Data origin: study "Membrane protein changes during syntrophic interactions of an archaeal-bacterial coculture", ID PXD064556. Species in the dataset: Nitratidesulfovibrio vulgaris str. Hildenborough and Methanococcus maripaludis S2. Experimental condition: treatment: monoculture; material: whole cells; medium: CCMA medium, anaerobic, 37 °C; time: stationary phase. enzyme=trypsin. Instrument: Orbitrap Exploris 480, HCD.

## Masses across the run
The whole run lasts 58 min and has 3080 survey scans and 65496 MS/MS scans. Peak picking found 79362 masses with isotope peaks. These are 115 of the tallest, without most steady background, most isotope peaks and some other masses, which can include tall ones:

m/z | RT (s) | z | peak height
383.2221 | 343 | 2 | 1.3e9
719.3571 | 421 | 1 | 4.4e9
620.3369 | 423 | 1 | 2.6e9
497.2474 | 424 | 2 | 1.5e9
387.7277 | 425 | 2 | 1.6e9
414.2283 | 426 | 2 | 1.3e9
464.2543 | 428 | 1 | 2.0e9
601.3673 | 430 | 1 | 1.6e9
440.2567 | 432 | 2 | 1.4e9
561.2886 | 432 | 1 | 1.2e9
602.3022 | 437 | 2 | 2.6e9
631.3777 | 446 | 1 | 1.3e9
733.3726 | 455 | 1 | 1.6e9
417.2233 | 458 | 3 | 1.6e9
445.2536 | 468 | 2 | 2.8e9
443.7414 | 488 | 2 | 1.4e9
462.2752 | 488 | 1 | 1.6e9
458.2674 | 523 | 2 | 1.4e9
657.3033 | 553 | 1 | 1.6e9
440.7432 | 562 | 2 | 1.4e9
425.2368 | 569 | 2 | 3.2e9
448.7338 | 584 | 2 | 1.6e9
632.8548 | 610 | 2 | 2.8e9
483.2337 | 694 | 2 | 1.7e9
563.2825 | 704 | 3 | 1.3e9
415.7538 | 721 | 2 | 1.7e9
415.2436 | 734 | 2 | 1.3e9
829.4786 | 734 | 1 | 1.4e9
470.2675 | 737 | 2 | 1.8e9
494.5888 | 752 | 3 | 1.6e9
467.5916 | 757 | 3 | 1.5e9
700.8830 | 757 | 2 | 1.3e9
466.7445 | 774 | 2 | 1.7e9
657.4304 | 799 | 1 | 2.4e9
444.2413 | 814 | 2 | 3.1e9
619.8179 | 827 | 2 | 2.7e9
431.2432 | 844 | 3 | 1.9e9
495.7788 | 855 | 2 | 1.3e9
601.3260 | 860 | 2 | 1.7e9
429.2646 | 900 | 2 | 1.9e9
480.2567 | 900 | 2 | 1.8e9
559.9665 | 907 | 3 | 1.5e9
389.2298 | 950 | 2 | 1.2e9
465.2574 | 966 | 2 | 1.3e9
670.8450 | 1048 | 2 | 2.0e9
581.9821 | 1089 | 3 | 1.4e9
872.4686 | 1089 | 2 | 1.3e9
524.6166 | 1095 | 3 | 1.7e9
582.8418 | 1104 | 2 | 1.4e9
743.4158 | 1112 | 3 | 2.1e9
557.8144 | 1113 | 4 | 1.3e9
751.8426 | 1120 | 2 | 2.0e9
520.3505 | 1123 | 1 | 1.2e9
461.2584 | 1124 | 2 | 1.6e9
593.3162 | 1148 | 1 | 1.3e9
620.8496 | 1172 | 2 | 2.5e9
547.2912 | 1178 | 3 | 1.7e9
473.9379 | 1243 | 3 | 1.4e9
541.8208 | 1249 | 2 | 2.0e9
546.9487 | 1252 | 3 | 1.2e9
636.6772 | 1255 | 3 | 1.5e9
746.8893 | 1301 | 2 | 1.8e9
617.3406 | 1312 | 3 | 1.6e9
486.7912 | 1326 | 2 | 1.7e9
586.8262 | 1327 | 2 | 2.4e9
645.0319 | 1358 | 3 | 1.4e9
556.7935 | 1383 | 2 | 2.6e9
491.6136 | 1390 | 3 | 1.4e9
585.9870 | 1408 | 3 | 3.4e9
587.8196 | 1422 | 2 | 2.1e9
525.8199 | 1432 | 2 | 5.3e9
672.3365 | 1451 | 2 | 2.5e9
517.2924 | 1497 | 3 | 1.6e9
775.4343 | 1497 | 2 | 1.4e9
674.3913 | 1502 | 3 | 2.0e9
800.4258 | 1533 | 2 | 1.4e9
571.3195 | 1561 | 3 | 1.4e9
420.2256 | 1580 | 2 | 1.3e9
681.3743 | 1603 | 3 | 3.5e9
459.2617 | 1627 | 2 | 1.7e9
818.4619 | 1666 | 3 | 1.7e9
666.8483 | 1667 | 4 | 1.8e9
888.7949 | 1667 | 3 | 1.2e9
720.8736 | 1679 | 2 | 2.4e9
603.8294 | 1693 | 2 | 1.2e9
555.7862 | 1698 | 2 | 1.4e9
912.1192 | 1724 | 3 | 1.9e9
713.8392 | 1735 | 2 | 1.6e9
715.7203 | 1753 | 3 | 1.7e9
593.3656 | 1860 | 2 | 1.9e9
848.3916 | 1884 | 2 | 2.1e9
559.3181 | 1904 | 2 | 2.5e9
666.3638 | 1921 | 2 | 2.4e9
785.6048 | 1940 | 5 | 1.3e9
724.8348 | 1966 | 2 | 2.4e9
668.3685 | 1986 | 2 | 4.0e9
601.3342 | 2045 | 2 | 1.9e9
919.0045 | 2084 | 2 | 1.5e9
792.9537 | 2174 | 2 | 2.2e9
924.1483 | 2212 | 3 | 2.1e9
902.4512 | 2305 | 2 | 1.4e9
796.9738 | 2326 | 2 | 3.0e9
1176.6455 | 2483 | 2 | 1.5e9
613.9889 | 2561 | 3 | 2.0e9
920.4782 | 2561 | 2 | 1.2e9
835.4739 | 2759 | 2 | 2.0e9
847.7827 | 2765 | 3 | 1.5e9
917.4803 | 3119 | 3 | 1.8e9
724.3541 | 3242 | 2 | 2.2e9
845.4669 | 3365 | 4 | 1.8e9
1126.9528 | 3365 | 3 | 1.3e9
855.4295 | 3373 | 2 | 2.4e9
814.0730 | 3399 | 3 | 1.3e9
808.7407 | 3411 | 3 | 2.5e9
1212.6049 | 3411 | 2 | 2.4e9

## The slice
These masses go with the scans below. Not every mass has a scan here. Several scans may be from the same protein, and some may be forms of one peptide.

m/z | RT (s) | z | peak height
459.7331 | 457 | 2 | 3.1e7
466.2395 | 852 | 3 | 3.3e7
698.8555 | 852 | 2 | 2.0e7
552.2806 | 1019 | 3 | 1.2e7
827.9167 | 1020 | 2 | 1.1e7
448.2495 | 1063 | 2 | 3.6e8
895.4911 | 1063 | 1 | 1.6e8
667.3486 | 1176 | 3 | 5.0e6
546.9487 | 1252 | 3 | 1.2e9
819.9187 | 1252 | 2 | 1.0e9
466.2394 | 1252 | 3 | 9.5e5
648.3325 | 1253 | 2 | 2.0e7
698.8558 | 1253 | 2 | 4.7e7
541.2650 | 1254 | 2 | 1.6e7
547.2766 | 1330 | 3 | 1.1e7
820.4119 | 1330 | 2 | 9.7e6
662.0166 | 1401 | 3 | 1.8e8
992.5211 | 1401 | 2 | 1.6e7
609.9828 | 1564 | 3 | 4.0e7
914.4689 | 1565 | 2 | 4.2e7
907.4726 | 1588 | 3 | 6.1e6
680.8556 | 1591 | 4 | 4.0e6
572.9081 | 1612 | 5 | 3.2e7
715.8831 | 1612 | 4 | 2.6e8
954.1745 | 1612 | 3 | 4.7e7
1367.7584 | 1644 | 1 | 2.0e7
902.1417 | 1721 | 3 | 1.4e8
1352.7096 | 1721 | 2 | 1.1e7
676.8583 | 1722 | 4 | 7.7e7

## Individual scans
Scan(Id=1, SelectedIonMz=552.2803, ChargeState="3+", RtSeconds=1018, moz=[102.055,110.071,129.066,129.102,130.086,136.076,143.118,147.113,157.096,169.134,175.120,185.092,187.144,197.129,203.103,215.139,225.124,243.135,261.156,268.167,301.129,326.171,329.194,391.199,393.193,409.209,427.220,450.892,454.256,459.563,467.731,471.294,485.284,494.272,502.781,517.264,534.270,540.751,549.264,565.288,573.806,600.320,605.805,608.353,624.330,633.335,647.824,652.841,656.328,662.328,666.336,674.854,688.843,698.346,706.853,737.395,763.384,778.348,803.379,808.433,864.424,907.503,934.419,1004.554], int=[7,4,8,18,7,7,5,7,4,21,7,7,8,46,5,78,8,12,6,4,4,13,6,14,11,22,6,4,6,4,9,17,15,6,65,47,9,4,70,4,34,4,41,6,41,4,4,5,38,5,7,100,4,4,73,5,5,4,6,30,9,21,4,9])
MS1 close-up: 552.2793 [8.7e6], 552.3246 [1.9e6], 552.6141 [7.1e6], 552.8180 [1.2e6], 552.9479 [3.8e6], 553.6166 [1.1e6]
First choice: EITTIYRNDGVAM(ox)R
Probability correct: 99%
Fragment ions: y12-CH4SO(2+) = 674.85, a2 = 215.14, y12(2+) = 706.85, y9(2+) = 549.26, y9-CH4SO(2+) = 517.26, y10(2+) = 605.81, y11-CH4SO(2+) = 624.33, y11(2+) = 656.33, y10-CH4SO(2+) = 573.81, y5-CH4SO = 485.28, b3-H2O = 326.17, b2 = 243.14, y3 = 393.19, y8(2+) = 467.73, b2-H2O = 225.12, a1 = 102.06, Y immonium = 136.08, y1 = 175.12, y3-CH4SO = 329.19, b4-H2O = 427.22, y9-NH3(2+) = 540.75, y12-NH3(2+) = 698.35, y7 = 778.35

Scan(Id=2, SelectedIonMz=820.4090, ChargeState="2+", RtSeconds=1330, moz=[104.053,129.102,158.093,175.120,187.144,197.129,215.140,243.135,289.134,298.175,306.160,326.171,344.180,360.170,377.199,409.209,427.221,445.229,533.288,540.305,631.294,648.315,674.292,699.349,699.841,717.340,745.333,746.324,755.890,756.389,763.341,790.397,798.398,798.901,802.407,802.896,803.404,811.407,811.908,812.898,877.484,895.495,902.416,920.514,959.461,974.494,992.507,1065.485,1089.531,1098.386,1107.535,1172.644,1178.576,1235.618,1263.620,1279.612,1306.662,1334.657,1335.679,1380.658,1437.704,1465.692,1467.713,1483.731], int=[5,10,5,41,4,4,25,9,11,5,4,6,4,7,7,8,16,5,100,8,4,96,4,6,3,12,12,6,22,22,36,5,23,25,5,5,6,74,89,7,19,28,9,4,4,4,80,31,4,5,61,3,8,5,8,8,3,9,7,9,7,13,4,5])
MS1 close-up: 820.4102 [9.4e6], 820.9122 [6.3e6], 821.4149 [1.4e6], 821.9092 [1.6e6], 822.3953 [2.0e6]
Relative to scan 1, the neutral mass is about 15.02 Da lighter. The peaks in common include scan 1's b2 and y1. Moved by the same mass, divided by the ion's charge: that scan's y7 to 763.34, y12(2+) to 699.35.
First choice: EITTIYRN(deam)DGVAMR
Probability correct: 99%
Fragment ions: y5 = 533.29, y6 = 648.32, parent-H2O(2+) iso1 = 811.91, b8 = 992.51, parent-H2O(2+) = 811.41, b9 = 1107.54, y1 = 175.12, y7 = 763.34, y9-NH3 = 1065.49, a2 = 215.14, y13(2+) iso1 = 756.39, y13(2+) = 755.89, b7 = 877.48, b4-H2O = 427.22, b13 = 1465.69, y7-H2O = 745.33, y2-NH3 = 289.13, b12 = 1334.66, y8-NH3 = 902.42, y12-NH3 = 1380.66, b2 = 243.14, y11-NH3 = 1279.61, b5-H2O = 540.31, y10-NH3 = 1178.58, b11 = 1263.62, a13 = 1437.70, y3 = 377.20, y3-NH3 = 360.17, y7-NH3 = 746.32, b3-H2O = 326.17, y12(2+) = 699.35, b4 = 445.23, y1-NH3 = 158.09, M immonium = 104.05, y6-NH3 = 631.29, b3 = 344.18, b8-H2O = 974.49, y2 = 306.16, b9-H2O = 1089.53, a12 = 1306.66

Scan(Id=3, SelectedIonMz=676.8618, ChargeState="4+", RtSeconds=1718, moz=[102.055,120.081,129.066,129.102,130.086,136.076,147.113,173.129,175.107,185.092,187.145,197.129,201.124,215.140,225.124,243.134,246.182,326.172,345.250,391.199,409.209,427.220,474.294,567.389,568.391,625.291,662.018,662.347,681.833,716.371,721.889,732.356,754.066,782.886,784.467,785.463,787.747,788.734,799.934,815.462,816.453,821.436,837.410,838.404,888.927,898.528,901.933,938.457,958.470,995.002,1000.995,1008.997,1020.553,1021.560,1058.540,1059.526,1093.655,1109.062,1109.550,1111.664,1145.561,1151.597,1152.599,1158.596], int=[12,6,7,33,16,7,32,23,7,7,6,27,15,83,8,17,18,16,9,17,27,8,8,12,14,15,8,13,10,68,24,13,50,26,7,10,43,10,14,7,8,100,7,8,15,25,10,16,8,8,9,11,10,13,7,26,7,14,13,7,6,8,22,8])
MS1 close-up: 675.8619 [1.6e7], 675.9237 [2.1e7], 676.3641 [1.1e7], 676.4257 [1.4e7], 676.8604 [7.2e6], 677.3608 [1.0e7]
First choice: EITTIYRNDGVAMRADPDVIEVVK
Probability correct: 90%
Fragment ions: y22(3+) = 821.44, a2 = 215.14, y19(3+) = 716.37, y20(3+) = 754.07, y21(3+) = 787.75, y1-H2O = 129.10, y1 = 147.11, b19(2+) = 1059.53, y8 = 898.53, y13(2+) = 721.89, y3(2+) = 173.13, y2 = 246.18, b2 = 243.13, y1-NH3 = 130.09, b3-H2O = 326.17, y15(2+) = 799.93, y18(3+) iso1 = 662.35, a1 = 102.06, y3 = 345.25, b2-H2O = 225.12, y18(3+) = 662.02, y4 = 474.29, b4-H2O = 427.22, Y immonium = 136.08, b10-H2O = 1145.56

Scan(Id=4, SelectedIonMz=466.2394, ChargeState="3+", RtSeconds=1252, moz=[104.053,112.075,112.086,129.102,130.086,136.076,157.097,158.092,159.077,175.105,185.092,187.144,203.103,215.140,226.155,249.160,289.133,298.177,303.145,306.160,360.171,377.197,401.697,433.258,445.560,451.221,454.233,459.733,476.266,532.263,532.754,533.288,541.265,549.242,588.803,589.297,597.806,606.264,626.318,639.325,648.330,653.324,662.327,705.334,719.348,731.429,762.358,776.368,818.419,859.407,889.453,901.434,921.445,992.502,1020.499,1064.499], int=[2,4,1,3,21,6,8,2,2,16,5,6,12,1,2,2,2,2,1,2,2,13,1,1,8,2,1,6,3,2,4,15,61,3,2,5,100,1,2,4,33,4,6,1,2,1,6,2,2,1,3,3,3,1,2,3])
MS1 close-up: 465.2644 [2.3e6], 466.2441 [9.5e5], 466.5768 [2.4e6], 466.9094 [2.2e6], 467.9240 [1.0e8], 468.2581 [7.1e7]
Compared with scan 2, the neutral mass is about 243.11 Da lighter. Recurring here: scan 2's y2, y3 and y5.
First choice: TTIYRNDGVAMR
Probability correct: 99%
Fragment ions: y10(2+) = 597.81, y9(2+) = 541.27, y11(2+) = 648.33, a2 = 175.11, y5 = 533.29, y3 = 377.20, b2 = 203.10, internal GV = 157.10, Y immonium = 136.08, y8(2+) = 459.73, y7 = 762.36, internal TI-CO = 187.14, y10-NH3(2+) = 589.30, b2-H2O = 185.09, y9-NH3(2+) = 532.75, y11-H2O(2+) = 639.33, internal YRND = 549.24, y9-NH3 = 1064.50, internal GV-CO = 129.10, y8-NH3 = 901.43, y4 = 476.27, b8 = 921.45, y2-NH3 = 289.13, y2 = 306.16, b3-H2O = 298.18, y9-H2O(2+) = 532.26, y3-NH3 = 360.17, y10-H2O(2+) = 588.80, y8-NH3(2+) = 451.22, y1-NH3 = 158.09, M immonium = 104.05, internal IYR = 433.26, internal TI = 215.14, R-NH3 immonium = 112.09

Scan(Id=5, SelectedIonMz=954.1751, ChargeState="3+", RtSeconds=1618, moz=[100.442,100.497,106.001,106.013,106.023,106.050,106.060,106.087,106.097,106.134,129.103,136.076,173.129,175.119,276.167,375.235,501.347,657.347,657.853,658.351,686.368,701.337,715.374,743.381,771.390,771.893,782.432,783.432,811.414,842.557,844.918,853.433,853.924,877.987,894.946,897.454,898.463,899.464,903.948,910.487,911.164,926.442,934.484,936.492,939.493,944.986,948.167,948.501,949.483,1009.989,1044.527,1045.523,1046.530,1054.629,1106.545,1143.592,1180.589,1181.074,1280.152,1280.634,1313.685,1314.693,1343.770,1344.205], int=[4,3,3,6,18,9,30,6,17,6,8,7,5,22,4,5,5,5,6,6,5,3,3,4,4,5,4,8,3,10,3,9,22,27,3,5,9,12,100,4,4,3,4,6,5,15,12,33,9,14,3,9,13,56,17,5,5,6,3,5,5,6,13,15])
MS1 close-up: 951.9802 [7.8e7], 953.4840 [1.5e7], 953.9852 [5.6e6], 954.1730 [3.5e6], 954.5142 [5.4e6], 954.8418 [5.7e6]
First choice: EITTIYRNDGVAMRADPDVIEVVKR
Probability correct: 60%
Fragment ions: b16(2+) = 903.95, y9 = 1054.63, parent-NH3(3+) = 948.50, y16(2+) = 877.99, y1 = 175.12, b9 = 1106.55, b18(2+) = 1009.99, parent-H2O(3+) = 948.17, y7 = 842.56, Y immonium = 136.08, b21(2+) = 1180.59, y20-NH3(2+) = 1143.59, y24(3+) = 911.16, b16-H2O(2+) = 894.95

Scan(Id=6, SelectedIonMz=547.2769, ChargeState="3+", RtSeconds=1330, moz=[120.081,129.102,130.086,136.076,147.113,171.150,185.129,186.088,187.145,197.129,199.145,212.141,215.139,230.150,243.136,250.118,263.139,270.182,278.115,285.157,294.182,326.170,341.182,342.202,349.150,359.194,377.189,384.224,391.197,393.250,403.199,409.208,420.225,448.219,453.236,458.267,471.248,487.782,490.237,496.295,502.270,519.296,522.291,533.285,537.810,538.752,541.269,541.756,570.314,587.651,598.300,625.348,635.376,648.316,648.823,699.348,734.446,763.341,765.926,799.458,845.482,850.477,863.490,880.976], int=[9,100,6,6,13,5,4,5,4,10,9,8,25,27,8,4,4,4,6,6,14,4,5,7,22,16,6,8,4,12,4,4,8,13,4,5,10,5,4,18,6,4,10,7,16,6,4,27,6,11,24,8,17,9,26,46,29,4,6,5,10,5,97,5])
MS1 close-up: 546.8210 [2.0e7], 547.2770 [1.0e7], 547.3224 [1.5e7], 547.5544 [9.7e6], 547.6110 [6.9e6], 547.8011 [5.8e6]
The same neutral mass as scan 2, at another charge and at about the same time. The peaks in common include that scan's b2, y5, y6, y7 and y12(2+).
First choice: EITTIYRN(deam)DGVAMR
Probability correct: 99%
Fragment ions: y12(2+) = 699.35, y9(2+) = 541.76, y11(2+) = 648.82, a2 = 215.14, y10(2+) = 598.30, y6 = 648.32, b2 = 243.14, y5 = 533.29, Y immonium = 136.08, b3-H2O = 326.17, y7 = 763.34, parent-H2O(3+) = 541.27

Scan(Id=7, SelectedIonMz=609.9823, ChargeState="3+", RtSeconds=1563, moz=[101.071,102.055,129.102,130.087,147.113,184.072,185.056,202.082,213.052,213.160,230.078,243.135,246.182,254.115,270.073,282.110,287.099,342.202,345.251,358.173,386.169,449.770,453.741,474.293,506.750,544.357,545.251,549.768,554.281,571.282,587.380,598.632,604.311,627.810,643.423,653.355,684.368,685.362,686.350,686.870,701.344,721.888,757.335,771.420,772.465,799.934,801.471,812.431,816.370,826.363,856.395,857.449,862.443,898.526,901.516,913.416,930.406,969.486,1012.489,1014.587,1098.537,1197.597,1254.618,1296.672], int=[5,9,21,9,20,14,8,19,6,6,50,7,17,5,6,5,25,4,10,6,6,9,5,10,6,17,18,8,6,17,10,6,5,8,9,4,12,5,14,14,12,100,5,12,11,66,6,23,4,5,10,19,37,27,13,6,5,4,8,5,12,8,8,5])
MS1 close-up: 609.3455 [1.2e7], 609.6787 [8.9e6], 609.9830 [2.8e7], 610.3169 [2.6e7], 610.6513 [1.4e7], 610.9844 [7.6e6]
Relative to scan 3, the neutral mass is about 876.49 Da lighter. Shared peaks include scan 3's y1, y2, y3, y4, y8, y13(2+) and y15(2+).
First choice: NDGVAMRADPDVIEVVK
Probability correct: 99%
Fragment ions: y13(2+) = 721.89, y15(2+) = 799.93, b2 = 230.08, y8 = 898.53, b3 = 287.10, y1-H2O = 129.10, y1 = 147.11, y16(2+) = 857.45, a2 = 202.08, y2 = 246.18, y14(2+) = 771.42, y3 = 345.25, y5 = 587.38, y4 = 474.29, E immonium = 102.06, y8(2+) = 449.77, y1-NH3 = 130.09, internal IE = 243.14, b2-NH3 = 213.05, internal PDVIE = 554.28, internal VI = 213.16, b3-NH3 = 270.07, y7 = 801.47, a4 = 358.17, b4 = 386.17, b9 = 930.41, parent-NH3(3+) = 604.31, internal VIE = 342.20, internal PDVIEV = 653.36
Apparently also in the isolation window: RLEGDLQIEEVGAKLR, charge 3, m/z 609.34; its peaks: y5 = 544.36, b5 = 571.28, y6 = 643.42, b6 = 684.37, y7 = 772.47, b7 = 812.43, y8 = 901.52

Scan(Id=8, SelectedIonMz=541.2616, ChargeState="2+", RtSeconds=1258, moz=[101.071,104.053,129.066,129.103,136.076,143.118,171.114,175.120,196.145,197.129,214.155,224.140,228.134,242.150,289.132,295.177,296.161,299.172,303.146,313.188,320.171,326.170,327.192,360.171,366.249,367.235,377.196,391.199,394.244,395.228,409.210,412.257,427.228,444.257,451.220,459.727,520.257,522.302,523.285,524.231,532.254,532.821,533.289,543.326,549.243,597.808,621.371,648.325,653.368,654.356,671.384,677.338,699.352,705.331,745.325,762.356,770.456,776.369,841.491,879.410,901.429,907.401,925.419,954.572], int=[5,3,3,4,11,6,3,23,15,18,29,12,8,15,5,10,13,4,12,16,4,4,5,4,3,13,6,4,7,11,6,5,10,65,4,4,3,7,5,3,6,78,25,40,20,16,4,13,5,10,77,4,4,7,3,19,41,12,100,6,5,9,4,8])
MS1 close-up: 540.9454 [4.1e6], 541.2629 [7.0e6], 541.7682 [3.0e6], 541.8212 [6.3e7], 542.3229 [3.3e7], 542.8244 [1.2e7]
Compared with scan 4, the neutral mass is about 315.19 Da lighter. Shared peaks include that scan's y3, y5, y7 and y8(2+).
First choice: YRNDGVAMR
Probability correct: 90%
Fragment ions: y5 = 533.29, y1 = 175.12, b4 = 549.24, y7 = 762.36, b7 = 776.37, b2-NH3 = 303.15, Y immonium = 136.08, b8 = 907.40, internal GVA = 228.13, b6 = 705.33, parent-H2O(2+) = 532.25, a8 = 879.41, y3 = 377.20, y2-NH3 = 289.13, y8-NH3 = 901.43, a6 = 677.34, b2 = 320.17, y8(2+) = 459.73, y3-NH3 = 360.17, y8-NH3(2+) = 451.22, M immonium = 104.05, y7-NH3 = 745.33

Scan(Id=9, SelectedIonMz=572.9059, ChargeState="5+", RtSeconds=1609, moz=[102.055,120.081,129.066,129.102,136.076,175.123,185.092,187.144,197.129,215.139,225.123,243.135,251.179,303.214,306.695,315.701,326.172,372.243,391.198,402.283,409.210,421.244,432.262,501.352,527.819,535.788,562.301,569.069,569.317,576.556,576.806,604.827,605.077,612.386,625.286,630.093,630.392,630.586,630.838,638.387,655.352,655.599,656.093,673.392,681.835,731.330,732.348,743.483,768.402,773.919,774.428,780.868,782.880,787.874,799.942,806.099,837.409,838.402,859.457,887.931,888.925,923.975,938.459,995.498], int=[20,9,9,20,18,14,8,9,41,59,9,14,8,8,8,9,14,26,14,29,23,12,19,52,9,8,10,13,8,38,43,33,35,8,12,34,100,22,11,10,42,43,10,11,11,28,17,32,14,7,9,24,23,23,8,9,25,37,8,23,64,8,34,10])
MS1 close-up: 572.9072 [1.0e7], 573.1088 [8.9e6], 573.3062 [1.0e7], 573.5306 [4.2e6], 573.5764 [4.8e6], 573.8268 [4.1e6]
Against scan 3, this peptide measures about 156.08 Da heavier. Shared peaks include scan 3's b2. Shifted by that mass, divided by the ion's charge: that scan's y13(2+) to 799.94 (y14(2+) here), y19(3+) to 768.40 (y20(3+) here), y20(3+) to 806.10 (y21(3+) here).
First choice: EITTIYRNDGVAMRADPDVIEVVKR
Probability correct: 90%
Fragment ions: y5 = 630.39, a2 = 215.14, y4 = 501.35, y6 = 743.48, y3 = 402.28, y6(2+) = 372.24, a1 = 102.06, Y immonium = 136.08, b3-H2O = 326.17, b2 = 243.14, y20(3+) = 768.40, y9(2+) = 527.82, y5(2+) = 315.70, b2-H2O = 225.12, y21(3+) = 806.10, y5-H2O = 612.39, y2 = 303.21, y5-H2O(2+) = 306.70, y4(2+) = 251.18, y14(2+) = 799.94

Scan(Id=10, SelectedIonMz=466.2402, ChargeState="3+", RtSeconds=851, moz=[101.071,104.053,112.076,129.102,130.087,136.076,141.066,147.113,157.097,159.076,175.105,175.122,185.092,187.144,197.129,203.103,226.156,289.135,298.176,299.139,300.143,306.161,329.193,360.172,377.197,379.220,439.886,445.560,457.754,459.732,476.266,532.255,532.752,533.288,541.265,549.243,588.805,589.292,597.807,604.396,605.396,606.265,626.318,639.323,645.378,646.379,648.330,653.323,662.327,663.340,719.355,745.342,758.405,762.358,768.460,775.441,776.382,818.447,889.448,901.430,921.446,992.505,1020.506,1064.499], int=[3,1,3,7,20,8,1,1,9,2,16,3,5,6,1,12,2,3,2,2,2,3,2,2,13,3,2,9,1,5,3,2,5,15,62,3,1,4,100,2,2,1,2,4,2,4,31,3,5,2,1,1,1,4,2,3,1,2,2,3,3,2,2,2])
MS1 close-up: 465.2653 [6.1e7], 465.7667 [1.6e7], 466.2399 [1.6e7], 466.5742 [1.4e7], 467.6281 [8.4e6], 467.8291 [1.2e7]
Same precursor as scan 4, but 7 min earlier. Recurring here: scan 4's y3, y4, y5, y7, y8(2+), y9(2+), y10(2+) and y11(2+).
First choice: TTIYRNDGVAMR
Probability correct: 99%
Fragment ions: y10(2+) = 597.81, y9(2+) = 541.27, y11(2+) = 648.33, y5 = 533.29, y3 = 377.20, b2 = 203.10, internal GV = 157.10, Y immonium = 136.08, internal GV-CO = 129.10, b2-H2O = 185.09, y9-NH3(2+) = 532.75, y8(2+) = 459.73, y10-NH3(2+) = 589.29, y7 = 762.36, y11-H2O(2+) = 639.32, internal YRND = 549.24, y2-NH3 = 289.14, y4 = 476.27, y2 = 306.16, b8 = 921.45, y8-NH3 = 901.43, y9-NH3 = 1064.50, y3-NH3 = 360.17, b9 = 1020.51, y9-H2O(2+) = 532.26, b3-H2O = 298.18, M immonium = 104.05, y10-H2O(2+) = 588.81

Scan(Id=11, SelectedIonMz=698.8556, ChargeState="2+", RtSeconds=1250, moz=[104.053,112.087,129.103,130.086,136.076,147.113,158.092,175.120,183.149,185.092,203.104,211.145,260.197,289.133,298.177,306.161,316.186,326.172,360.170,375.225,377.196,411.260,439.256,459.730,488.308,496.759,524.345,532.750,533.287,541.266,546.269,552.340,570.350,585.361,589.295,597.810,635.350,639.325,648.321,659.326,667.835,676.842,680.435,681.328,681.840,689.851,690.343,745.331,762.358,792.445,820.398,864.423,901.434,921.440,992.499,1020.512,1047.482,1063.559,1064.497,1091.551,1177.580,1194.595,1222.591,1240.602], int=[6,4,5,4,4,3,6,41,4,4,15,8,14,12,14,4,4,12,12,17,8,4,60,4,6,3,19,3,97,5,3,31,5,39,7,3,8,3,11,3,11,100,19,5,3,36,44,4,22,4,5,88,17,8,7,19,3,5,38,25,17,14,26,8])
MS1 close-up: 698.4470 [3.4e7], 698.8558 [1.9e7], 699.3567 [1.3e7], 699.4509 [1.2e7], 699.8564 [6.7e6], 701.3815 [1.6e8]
The same neutral mass as scan 4, in a different charge state and at about the same time. Recurring here: scan 4's b8, y2, y3, y5, y7, y8(2+), y9(2+) and y10(2+).
First choice: TTIYRNDGVAMR
Probability correct: 99%
Fragment ions: y5 = 533.29, b7 = 864.42, parent-NH3(2+) = 690.34, y1 = 175.12, y9-NH3 = 1064.50, parent-H2O(2+) = 689.85, b11 = 1222.59, b10 = 1091.55, y7 = 762.36, b9 = 1020.51, y10-NH3 = 1177.58, y8-NH3 = 901.43, b2 = 203.10, b3-H2O = 298.18, y10 = 1194.60, y2-NH3 = 289.13, y3-NH3 = 360.17, y6 = 648.32, y3 = 377.20, b8 = 921.44, b5 = 635.35, y10-NH3(2+) = 589.30, y1-NH3 = 158.09, M immonium = 104.05, y9(2+) = 541.27, a10 = 1063.56, b2-H2O = 185.09, R-NH3 immonium = 112.09, b3 = 316.19, y2 = 306.16, y8(2+) = 459.73, y7-NH3 = 745.33, Y immonium = 136.08, y9-NH3(2+) = 532.75, y11-H2O(2+) = 639.33, y10(2+) = 597.81, b10(2+) = 546.27

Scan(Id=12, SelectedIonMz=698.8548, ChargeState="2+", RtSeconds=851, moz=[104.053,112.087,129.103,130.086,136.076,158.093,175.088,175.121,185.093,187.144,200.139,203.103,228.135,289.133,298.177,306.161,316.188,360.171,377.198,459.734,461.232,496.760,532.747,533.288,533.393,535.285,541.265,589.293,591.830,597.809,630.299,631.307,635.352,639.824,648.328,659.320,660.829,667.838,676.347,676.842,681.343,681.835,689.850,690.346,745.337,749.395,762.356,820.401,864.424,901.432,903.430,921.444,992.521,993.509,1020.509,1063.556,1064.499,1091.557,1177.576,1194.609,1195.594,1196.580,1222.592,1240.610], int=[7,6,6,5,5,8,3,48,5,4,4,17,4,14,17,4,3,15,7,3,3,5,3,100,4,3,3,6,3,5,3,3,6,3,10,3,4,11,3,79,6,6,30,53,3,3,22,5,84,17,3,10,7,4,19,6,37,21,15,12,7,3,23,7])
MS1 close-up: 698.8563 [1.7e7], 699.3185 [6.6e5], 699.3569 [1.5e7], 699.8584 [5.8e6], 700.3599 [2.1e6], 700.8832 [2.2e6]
Same neutral mass as scan 4, at another charge, but 7 min earlier. Recurring here: that scan's y2, y3, y5, y7, y8(2+), y9(2+), y10(2+) and y11(2+).
First choice: TTIYRNDGVAMR
Probability correct: 99%
Fragment ions: y5 = 533.29, b7 = 864.42, parent-NH3(2+) = 690.35, y1 = 175.12, y9-NH3 = 1064.50, parent-H2O(2+) = 689.85, b11 = 1222.59, y7 = 762.36, b10 = 1091.56, b9 = 1020.51, b3-H2O = 298.18, b2 = 203.10, y8-NH3 = 901.43, y3-NH3 = 360.17, y10-NH3 = 1177.58, y2-NH3 = 289.13, y10 = 1194.61, b8 = 921.44, y11(2+) = 648.33, y1-NH3 = 158.09, M immonium = 104.05, a9 = 992.52, y3 = 377.20, R-NH3 immonium = 112.09, b5 = 635.35, a10 = 1063.56, y10-NH3(2+) = 589.29, b2-H2O = 185.09, y10(2+) = 597.81, Y immonium = 136.08, internal GVA = 228.14, y2 = 306.16, b3 = 316.19, y8(2+) = 459.73, b6 = 749.40, b8(2+) = 461.23, y9(2+) = 541.27, b8-H2O = 903.43, y7-NH3 = 745.34, y9-NH3(2+) = 532.75, y6-H2O = 630.30, y11-NH3(2+) = 639.82

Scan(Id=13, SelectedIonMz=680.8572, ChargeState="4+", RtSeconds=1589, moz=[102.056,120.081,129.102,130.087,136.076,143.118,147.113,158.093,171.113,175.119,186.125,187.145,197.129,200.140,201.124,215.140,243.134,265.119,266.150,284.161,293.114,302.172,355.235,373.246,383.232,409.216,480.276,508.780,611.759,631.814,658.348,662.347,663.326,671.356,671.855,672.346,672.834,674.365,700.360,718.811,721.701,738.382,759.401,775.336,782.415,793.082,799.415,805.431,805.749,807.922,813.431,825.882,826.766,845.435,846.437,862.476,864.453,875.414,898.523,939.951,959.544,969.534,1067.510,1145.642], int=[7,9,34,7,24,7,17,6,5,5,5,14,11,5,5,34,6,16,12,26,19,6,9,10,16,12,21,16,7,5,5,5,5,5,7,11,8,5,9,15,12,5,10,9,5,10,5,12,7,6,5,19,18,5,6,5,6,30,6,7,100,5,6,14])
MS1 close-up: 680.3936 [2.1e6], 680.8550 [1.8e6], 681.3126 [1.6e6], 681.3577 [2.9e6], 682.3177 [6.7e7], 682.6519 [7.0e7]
Against scan 3, the neutral mass is about 15.98 Da heavier. The peaks in common include that scan's b2, y1 and y8. Moved by the same mass, divided by the ion's charge: scan 3's b19(2+) to 1067.51, y15(2+) to 807.92, y19(3+) to 721.70, y20(3+) to 759.40, y21(3+) to 793.08.
First choice: EITTIYRNDGVAM(ox)RADPDVIEVVK
Probability correct: 90%
Fragment ions: y1-H2O = 129.10, a2 = 215.14, Y immonium = 136.08, y22(3+) = 826.77, y1 = 147.11, y19(3+) = 721.70, y20(3+) = 759.40, y21(3+) = 793.08, y1-NH3 = 130.09, a1 = 102.06, y8 = 898.52, y23(3+) = 864.45, b2 = 243.13, y15(2+) = 807.92, b19(2+) = 1067.51, b11(2+) = 631.81, b15-H2O(2+) = 845.44, b12-H2O(2+) = 658.35, y15-NH3(2+) = 799.42

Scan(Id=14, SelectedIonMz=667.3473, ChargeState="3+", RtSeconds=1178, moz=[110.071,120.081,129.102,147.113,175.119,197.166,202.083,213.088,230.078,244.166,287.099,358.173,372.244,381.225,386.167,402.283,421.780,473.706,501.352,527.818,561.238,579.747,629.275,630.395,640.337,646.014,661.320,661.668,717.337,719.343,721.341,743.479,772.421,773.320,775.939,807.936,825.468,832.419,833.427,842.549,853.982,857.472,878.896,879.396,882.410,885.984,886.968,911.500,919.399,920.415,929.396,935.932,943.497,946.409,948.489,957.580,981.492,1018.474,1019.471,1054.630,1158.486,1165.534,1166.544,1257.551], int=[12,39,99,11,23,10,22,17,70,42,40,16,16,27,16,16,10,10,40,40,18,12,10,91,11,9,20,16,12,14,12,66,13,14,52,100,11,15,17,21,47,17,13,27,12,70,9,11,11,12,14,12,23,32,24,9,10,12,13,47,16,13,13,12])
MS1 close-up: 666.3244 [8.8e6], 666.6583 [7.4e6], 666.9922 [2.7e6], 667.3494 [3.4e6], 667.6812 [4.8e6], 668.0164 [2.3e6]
Relative to scan 7, the neutral mass is about 172.10 Da heavier. Shared peaks include scan 7's b2, b3 and b4. Shifted by that mass, divided by the ion's charge: that scan's y13(2+) to 807.94 (y14(2+) here), y14(2+) to 857.47 (y15(2+) here), y15(2+) to 885.98 (y16(2+) here), y16(2+) to 943.50 (y17(2+) here).
First choice: NDGVAM(ox)RADPDVIEVVKR
Probability correct: 99%
Fragment ions: y14(2+) = 807.94, y5 = 630.40, y16(2+) = 885.98, b2 = 230.08, y6 = 743.48, y14-CH4SO(2+) = 775.94, y9 = 1054.63, y16-CH4SO(2+) = 853.98, y4 = 501.35, y9(2+) = 527.82, b3 = 287.10, b9 = 946.41, y1 = 175.12, y17(2+) = 943.50, a2 = 202.08, y7 = 842.55, internal DP = 213.09, y15(2+) = 857.47, b4 = 386.17, y3 = 402.28, parent-NH3(3+) = 661.67, y6(2+) = 372.24, b11 = 1158.49, a4 = 358.17, y13(2+) = 772.42, b12 = 1257.55, b11(2+) = 579.75, b9-CH4SO = 882.41, y17-CH4SO(2+) = 911.50, y15-CH4SO(2+) = 825.47, y7(2+) = 421.78, b9(2+) = 473.71, y8 = 957.58, parent-CH4SO(3+) = 646.01

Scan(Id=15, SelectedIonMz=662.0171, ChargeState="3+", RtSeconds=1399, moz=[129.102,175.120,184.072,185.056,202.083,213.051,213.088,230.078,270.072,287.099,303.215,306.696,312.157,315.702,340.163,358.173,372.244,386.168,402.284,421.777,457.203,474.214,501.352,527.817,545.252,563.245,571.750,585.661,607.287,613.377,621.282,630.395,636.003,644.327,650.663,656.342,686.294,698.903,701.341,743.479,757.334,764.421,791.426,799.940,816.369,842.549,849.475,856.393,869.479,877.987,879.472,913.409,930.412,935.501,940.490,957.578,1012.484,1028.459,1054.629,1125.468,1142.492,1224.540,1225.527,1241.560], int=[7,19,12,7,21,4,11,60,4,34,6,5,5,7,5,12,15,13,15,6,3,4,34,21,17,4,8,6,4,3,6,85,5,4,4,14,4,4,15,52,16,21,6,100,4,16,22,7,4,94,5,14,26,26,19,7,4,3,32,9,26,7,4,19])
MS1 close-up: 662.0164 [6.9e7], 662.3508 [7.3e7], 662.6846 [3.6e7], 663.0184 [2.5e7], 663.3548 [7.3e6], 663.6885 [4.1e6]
Against scan 14, the neutral mass is about 15.99 Da lighter. Recurring here: scan 14's y5, y6, y6(2+), y7, y7(2+), y8, y9 and y9(2+). Shifted by that mass, divided by the ion's charge: that scan's b9 to 930.41, b11 to 1142.49, b11(2+) to 571.75, b12 to 1241.56, y13(2+) to 764.42.
First choice: NDGVAMRADPDVIEVVKR
Probability correct: 99%
Fragment ions: y14(2+) = 799.94, y16(2+) = 877.99, y5 = 630.40, b2 = 230.08, y6 = 743.48, y4 = 501.35, b3 = 287.10, y9 = 1054.63, b11 = 1142.49, y17(2+) = 935.50, b9 = 930.41, y15(2+) = 849.48, y9(2+) = 527.82, y13(2+) = 764.42, a2 = 202.08, b12 = 1241.56, y1 = 175.12, y7 = 842.55, y3 = 402.28, y6(2+) = 372.24, parent-NH3(3+) = 656.34, b4 = 386.17, a4 = 358.17, internal DP = 213.09, b11-NH3 = 1125.47, b11(2+) = 571.75, y5(2+) = 315.70, y8 = 957.58, b12-NH3 = 1224.54, y16(3+) = 585.66, y7(2+) = 421.78, b12(2+) = 621.28, y14-NH3(2+) = 791.43, y2 = 303.22, internal PDV = 312.16, y5-H2O(2+) = 306.70, y16-NH3(2+) = 869.48, b3-NH3 = 270.07, y12(2+) = 698.90, internal MRAD = 474.21, b2-NH3 = 213.05, b5 = 457.20

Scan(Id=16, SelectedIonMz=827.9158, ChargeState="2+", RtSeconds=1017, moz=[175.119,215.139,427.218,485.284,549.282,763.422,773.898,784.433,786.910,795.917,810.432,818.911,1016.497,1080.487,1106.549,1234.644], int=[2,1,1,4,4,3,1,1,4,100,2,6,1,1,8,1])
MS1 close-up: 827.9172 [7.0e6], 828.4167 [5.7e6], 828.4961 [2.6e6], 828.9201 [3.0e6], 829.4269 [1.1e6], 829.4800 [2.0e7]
First choice: EITTIYRNDGVAM(ox)R
Probability correct: 60%
Fragment ions: parent-CH4SO(2+) = 795.92, b9 = 1106.55, parent-H2O(2+) = 818.91, y5 = 549.28, y5-CH4SO = 485.28, y1 = 175.12, y9-NH3 = 1080.49, b4-H2O = 427.22, a2 = 215.14

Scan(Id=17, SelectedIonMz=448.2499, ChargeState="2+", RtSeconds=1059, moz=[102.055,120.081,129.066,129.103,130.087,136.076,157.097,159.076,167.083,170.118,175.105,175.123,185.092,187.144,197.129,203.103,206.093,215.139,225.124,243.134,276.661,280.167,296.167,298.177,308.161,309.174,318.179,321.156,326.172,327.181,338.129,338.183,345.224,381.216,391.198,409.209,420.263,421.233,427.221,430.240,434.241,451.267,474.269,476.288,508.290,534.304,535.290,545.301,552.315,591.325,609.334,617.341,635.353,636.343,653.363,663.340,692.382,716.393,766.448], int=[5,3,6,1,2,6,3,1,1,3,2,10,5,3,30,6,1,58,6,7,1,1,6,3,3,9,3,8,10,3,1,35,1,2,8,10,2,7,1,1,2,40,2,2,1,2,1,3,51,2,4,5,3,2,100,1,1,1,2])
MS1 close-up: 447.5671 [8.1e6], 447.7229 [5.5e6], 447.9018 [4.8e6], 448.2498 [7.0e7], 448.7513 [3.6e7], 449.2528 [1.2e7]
Against scan 6, this peptide measures about 744.32 Da lighter. Shared peaks include scan 6's b2. Moved by the same mass, divided by the ion's charge: that scan's y11(2+) to 276.66 (y4(2+) here), y12(2+) to 327.18 (y5(2+) here).
First choice: EITTIYR
Probability correct: 99%
Fragment ions: y5 = 653.36, a2 = 215.14, y4 = 552.32, y3 = 451.27, y2 = 338.18, b3-H2O = 326.17, y2-NH3 = 321.16, b2 = 243.13, b2-H2O = 225.12, Y immonium = 136.08, internal TT = 203.10, internal TT-H2O = 185.09, a1 = 102.06, y5-H2O = 635.35, y5-H2O(2+) = 318.18, y5(2+) = 327.18, y6 = 766.45, y4-H2O = 534.30, y3-NH3 = 434.24, y4(2+) = 276.66, y4-NH3 = 535.29, b4-H2O = 427.22

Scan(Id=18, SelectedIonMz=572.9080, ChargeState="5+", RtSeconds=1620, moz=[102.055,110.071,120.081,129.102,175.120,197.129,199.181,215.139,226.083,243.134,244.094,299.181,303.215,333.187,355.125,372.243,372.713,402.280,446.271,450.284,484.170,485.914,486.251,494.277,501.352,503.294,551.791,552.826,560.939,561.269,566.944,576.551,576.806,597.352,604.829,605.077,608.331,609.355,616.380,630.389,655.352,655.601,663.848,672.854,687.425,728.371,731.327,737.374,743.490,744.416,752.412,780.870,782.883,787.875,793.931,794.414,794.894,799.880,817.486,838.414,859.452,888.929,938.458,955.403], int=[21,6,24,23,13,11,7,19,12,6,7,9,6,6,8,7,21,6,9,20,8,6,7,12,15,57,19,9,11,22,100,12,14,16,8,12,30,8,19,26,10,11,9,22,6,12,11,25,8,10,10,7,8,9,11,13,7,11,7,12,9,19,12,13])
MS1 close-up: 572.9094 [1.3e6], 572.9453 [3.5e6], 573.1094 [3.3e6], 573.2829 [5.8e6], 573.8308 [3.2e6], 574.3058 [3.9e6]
The same precursor as scan 9 and at about the same time. Recurring here: scan 9's b2, y2, y3, y4, y5, y6 and y6(2+).
First choice: EITTIYRNDGVAMRADPDVIEVVKR
Probability correct: 90%
Fragment ions: y5 = 630.39, a1 = 102.06, a2 = 215.14, y4 = 501.35, y1 = 175.12, b7-H2O = 859.45, y6 = 743.49, y6(2+) = 372.24, y2 = 303.22, y3 = 402.28, b2 = 243.13

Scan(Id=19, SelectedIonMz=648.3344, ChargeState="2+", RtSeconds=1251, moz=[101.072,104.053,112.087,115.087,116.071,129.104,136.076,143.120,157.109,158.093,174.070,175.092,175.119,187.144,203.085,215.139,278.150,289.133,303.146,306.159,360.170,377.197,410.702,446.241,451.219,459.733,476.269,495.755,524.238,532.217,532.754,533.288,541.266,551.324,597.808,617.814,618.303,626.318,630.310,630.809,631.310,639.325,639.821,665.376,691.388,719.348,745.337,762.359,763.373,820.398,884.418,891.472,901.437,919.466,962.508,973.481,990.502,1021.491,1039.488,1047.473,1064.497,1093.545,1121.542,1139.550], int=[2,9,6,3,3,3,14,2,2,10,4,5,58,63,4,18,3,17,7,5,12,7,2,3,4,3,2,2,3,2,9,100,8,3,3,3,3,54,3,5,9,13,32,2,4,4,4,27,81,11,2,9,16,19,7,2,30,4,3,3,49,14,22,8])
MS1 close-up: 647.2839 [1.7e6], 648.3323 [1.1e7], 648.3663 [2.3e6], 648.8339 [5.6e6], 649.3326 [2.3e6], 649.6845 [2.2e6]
Relative to scan 12, the neutral mass is about 101.04 Da lighter. Recurring here: that scan's y1, y2, y3, y5, y7, y8(2+), y9(2+) and y10(2+). Moved by the same mass, divided by the ion's charge: that scan's b7 to 763.37 (b6 here), b8 to 820.40 (b7 here), b8(2+) to 410.70 (b7(2+) here), b9 to 919.47 (b8 here), b10 to 990.50 (b9 here).
First choice: TIYRNDGVAMR
Probability correct: 99%
Fragment ions: y5 = 533.29, b6 = 763.37, a2 = 187.14, y1 = 175.12, y9-NH3 = 1064.50, parent-NH3(2+) = 639.82, b9 = 990.50, y7 = 762.36, b10 = 1121.54, b8 = 919.47, b2 = 215.14, y2-NH3 = 289.13, a10 = 1093.55, Y immonium = 136.08, parent-H2O(2+) = 639.33, y3-NH3 = 360.17, b7 = 820.40, y1-NH3 = 158.09, a8 = 891.47, M immonium = 104.05, y9-NH3(2+) = 532.75, y9(2+) = 541.27, y3 = 377.20, a9 = 962.51, R-NH3 immonium = 112.09, internal AM-CO = 175.09, y2 = 306.16, internal AM = 203.09, y7-NH3 = 745.34, y8-NH3(2+) = 451.22, y10(2+) = 597.81, y8(2+) = 459.73, y6-H2O = 630.31, y1-H2O = 157.11, b7(2+) = 410.70, b9(2+) = 495.76, b9-NH3 = 973.48, y4 = 476.27

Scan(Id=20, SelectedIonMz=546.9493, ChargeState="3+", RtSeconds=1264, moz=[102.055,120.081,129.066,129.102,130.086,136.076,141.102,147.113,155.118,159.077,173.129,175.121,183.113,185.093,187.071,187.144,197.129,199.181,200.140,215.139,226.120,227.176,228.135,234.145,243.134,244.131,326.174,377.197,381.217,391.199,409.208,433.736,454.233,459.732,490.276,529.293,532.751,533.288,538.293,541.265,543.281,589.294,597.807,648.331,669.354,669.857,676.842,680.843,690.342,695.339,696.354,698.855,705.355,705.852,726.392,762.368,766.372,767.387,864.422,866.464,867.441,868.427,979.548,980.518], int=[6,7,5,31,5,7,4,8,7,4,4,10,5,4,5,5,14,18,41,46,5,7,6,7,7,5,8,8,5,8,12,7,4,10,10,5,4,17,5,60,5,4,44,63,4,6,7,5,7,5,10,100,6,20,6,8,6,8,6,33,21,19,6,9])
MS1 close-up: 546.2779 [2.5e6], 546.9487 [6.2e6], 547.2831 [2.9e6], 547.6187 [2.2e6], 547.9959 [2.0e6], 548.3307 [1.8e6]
Against scan 2, this peptide measures about 0.98 Da lighter. Recurring here: that scan's b2, y1, y3 and y5. Shifted by that mass, divided by the ion's charge: scan 2's y12(2+) to 698.86.
First choice: EITTIYRNDGVAMR
Probability correct: 99%
Fragment ions: y12(2+) = 698.86, y11(2+) = 648.33, y9(2+) = 541.27, a2 = 215.14, y10(2+) = 597.81, y5 = 533.29, y1 = 175.12, y8(2+) = 459.73, b3-H2O = 326.17, y3 = 377.20, Y immonium = 136.08, y12-NH3(2+) = 690.34, b2 = 243.13, a1 = 102.06, internal GVA = 228.14, y9-NH3(2+) = 532.75, y10-NH3(2+) = 589.29

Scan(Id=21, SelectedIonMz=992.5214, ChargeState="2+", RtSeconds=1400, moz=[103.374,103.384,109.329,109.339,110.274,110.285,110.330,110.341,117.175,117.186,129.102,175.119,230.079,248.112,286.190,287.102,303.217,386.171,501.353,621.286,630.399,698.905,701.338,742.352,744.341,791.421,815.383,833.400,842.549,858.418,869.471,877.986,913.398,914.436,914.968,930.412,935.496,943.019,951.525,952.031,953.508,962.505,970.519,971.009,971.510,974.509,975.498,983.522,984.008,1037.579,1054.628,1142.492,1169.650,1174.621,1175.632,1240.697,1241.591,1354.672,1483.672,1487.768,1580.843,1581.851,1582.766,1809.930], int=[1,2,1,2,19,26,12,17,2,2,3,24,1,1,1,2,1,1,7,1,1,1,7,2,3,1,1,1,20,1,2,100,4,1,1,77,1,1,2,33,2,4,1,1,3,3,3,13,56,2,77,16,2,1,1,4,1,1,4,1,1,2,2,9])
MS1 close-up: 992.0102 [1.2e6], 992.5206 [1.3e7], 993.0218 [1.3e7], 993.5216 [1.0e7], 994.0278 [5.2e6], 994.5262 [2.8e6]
Same neutral mass as scan 15, in a different charge state and at about the same time. Recurring here: that scan's y2, y4, y5, y7, y9, y12(2+), y16(2+) and y17(2+).
First choice: NDGVAMRADPDVIEVVKR
Probability correct: 99%
Fragment ions: y16(2+) = 877.99, y9 = 1054.63, b9 = 930.41, parent-NH3(2+) = 984.01, y1 = 175.12, y7 = 842.55, b11 = 1142.49, parent-H2O(2+) = 983.52, b17 = 1809.93, y4 = 501.35, b14 = 1483.67, y11 = 1240.70, b9-NH3 = 913.40, b7 = 744.34, y10 = 1169.65, y9-NH3 = 1037.58, y16-NH3(2+) = 869.47, b3 = 287.10, y14-NH3 = 1581.85, b14(2+) = 742.35, b15 = 1582.77, y2 = 303.22, b4 = 386.17, y5 = 630.40, b2 = 230.08, y17(2+) = 935.50, b8 = 815.38, b12(2+) = 621.29, y14-H2O = 1580.84, y2-NH3 = 286.19, y12(2+) = 698.91, y14-NH3(2+) = 791.42

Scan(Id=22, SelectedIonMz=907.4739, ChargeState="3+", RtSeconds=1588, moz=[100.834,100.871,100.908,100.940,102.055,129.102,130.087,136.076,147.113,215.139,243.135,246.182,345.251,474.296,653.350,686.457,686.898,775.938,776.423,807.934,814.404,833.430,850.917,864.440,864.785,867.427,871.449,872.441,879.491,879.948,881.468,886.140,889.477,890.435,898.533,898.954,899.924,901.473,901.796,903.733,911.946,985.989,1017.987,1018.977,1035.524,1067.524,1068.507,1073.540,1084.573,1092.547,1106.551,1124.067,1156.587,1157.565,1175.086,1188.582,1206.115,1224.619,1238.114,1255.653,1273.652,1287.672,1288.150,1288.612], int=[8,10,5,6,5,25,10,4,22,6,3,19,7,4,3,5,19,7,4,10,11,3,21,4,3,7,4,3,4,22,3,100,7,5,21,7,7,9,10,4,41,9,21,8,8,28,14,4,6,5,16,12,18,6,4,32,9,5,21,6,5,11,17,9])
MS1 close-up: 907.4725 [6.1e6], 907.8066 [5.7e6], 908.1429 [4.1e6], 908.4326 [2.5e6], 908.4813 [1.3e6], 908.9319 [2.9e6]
The same neutral mass as scan 13, in a different charge state and at about the same time. The peaks in common include that scan's b2, b19(2+), y1, y8 and y15(2+).
First choice: EITTIYRNDGVAM(ox)RADPDVIEVVK
Probability correct: 90%
Fragment ions: parent-CH4SO(3+) = 886.14, b16(2+) = 911.95, b21(2+) = 1188.58, b19(2+) = 1067.52, y1-H2O = 129.10, y1 = 147.11, b22(2+) = 1238.11, b18(2+) = 1017.99, y8 = 898.53, y2 = 246.18, b9 = 1106.55, b20(2+) = 1124.07, b23(2+) = 1287.67, y1-NH3 = 130.09, parent-NH3(3+) = 901.80, y15(2+) = 807.93, parent-H2O(3+) = 901.47, y3 = 345.25, y15-CH4SO(2+) = 775.94, a2 = 215.14, y6 = 686.46, a1 = 102.06, Y immonium = 136.08, y4 = 474.30, y19-NH3(2+) = 1073.54, b2 = 243.14, internal PDVIEV = 653.35

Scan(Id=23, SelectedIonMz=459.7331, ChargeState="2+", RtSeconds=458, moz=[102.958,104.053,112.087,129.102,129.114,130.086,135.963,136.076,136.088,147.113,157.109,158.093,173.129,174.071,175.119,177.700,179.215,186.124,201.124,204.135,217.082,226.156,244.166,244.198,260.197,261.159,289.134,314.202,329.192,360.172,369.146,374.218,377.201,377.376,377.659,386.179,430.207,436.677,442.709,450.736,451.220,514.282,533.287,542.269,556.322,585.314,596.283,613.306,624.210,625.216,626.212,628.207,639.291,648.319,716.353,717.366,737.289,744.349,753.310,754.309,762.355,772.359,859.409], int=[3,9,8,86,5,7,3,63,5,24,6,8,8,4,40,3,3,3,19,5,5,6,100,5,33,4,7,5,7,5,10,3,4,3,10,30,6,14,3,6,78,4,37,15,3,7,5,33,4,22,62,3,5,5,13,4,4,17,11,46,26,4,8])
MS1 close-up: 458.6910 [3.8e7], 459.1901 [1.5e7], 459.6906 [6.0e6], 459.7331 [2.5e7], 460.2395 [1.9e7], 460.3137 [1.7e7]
Relative to scan 8, this peptide measures about 163.06 Da lighter. The peaks in common include that scan's y1, y3, y5 and y7. Shifted by that mass: that scan's b4 to 386.18 (b3 here), b6 to 542.27 (b5 here), b7 to 613.31 (b6 here), b8 to 744.35 (b7 here).
First choice: RNDGVAMR
Probability correct: 99%
Fragment ions: parent-NH3(2+) = 451.22, y1 = 175.12, y5 = 533.29, b6 = 613.31, b3 = 386.18, y7 = 762.36, b7 = 744.35, b5 = 542.27, a7 = 716.35, M immonium = 104.05, y1-NH3 = 158.09, R-NH3 immonium = 112.09, a6 = 585.31, y2-NH3 = 289.13, y1-H2O = 157.11, b6-NH3 = 596.28, y6 = 648.32, a1 = 129.11, y3-NH3 = 360.17, y3 = 377.20

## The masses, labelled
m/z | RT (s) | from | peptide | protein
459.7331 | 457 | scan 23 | RNDGVAMR | mcrG
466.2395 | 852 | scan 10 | TTIYRNDGVAMR | mcrG
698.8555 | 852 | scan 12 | TTIYRNDGVAMR | mcrG
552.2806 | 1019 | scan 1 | EITTIYRNDGVAM(ox)R | mcrG
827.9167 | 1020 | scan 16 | EITTIYRNDGVAM(ox)R (uncertain) | mcrG, if the peptide is right
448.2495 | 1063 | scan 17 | EITTIYR | mcrG
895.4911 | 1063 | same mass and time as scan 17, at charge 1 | EITTIYR | mcrG
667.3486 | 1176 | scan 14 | NDGVAM(ox)RADPDVIEVVKR | mcrG
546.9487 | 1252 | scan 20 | EITTIYRNDGVAMR | mcrG
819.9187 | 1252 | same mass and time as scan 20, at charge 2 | EITTIYRNDGVAMR | mcrG
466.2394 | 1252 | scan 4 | TTIYRNDGVAMR | mcrG
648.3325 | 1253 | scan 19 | TIYRNDGVAMR | mcrG
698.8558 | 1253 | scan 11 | TTIYRNDGVAMR | mcrG
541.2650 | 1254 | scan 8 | YRNDGVAMR | mcrG
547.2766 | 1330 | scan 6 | EITTIYRN(deam)DGVAMR | mcrG
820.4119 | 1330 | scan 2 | EITTIYRN(deam)DGVAMR | mcrG
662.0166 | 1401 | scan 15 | NDGVAMRADPDVIEVVKR | mcrG
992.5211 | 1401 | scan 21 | NDGVAMRADPDVIEVVKR | mcrG
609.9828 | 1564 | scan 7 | NDGVAMRADPDVIEVVK | mcrG
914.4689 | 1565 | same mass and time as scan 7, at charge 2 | NDGVAMRADPDVIEVVK | mcrG
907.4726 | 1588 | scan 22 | EITTIYRNDGVAM(ox)RADPDVIEVVK | mcrG
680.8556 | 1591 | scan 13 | EITTIYRNDGVAM(ox)RADPDVIEVVK | mcrG
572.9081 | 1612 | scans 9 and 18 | EITTIYRNDGVAMRADPDVIEVVKR | mcrG
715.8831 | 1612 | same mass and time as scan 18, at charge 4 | EITTIYRNDGVAMRADPDVIEVVKR | mcrG
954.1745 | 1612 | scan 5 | EITTIYRNDGVAMRADPDVIEVVKR (uncertain) | mcrG, if the peptide is right
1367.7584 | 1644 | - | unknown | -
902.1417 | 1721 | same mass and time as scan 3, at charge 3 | EITTIYRNDGVAMRADPDVIEVVK | mcrG
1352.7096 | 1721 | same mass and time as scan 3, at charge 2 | EITTIYRNDGVAMRADPDVIEVVK | mcrG
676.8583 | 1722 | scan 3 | EITTIYRNDGVAMRADPDVIEVVK | mcrG

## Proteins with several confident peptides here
- Scans 1, 2, 3, 4, 6, 7, 8, 9, 10, 11, 12, 13, 14, 15, 17, 18, 19, 20, 21, 22 and 23: 10 peptides of Methyl-coenzyme M reductase subunit gamma (mcrG, Q6LWZ6). These scans cover residues 216-240 of its 260 residues. Scans 5 and 16 may belong here too.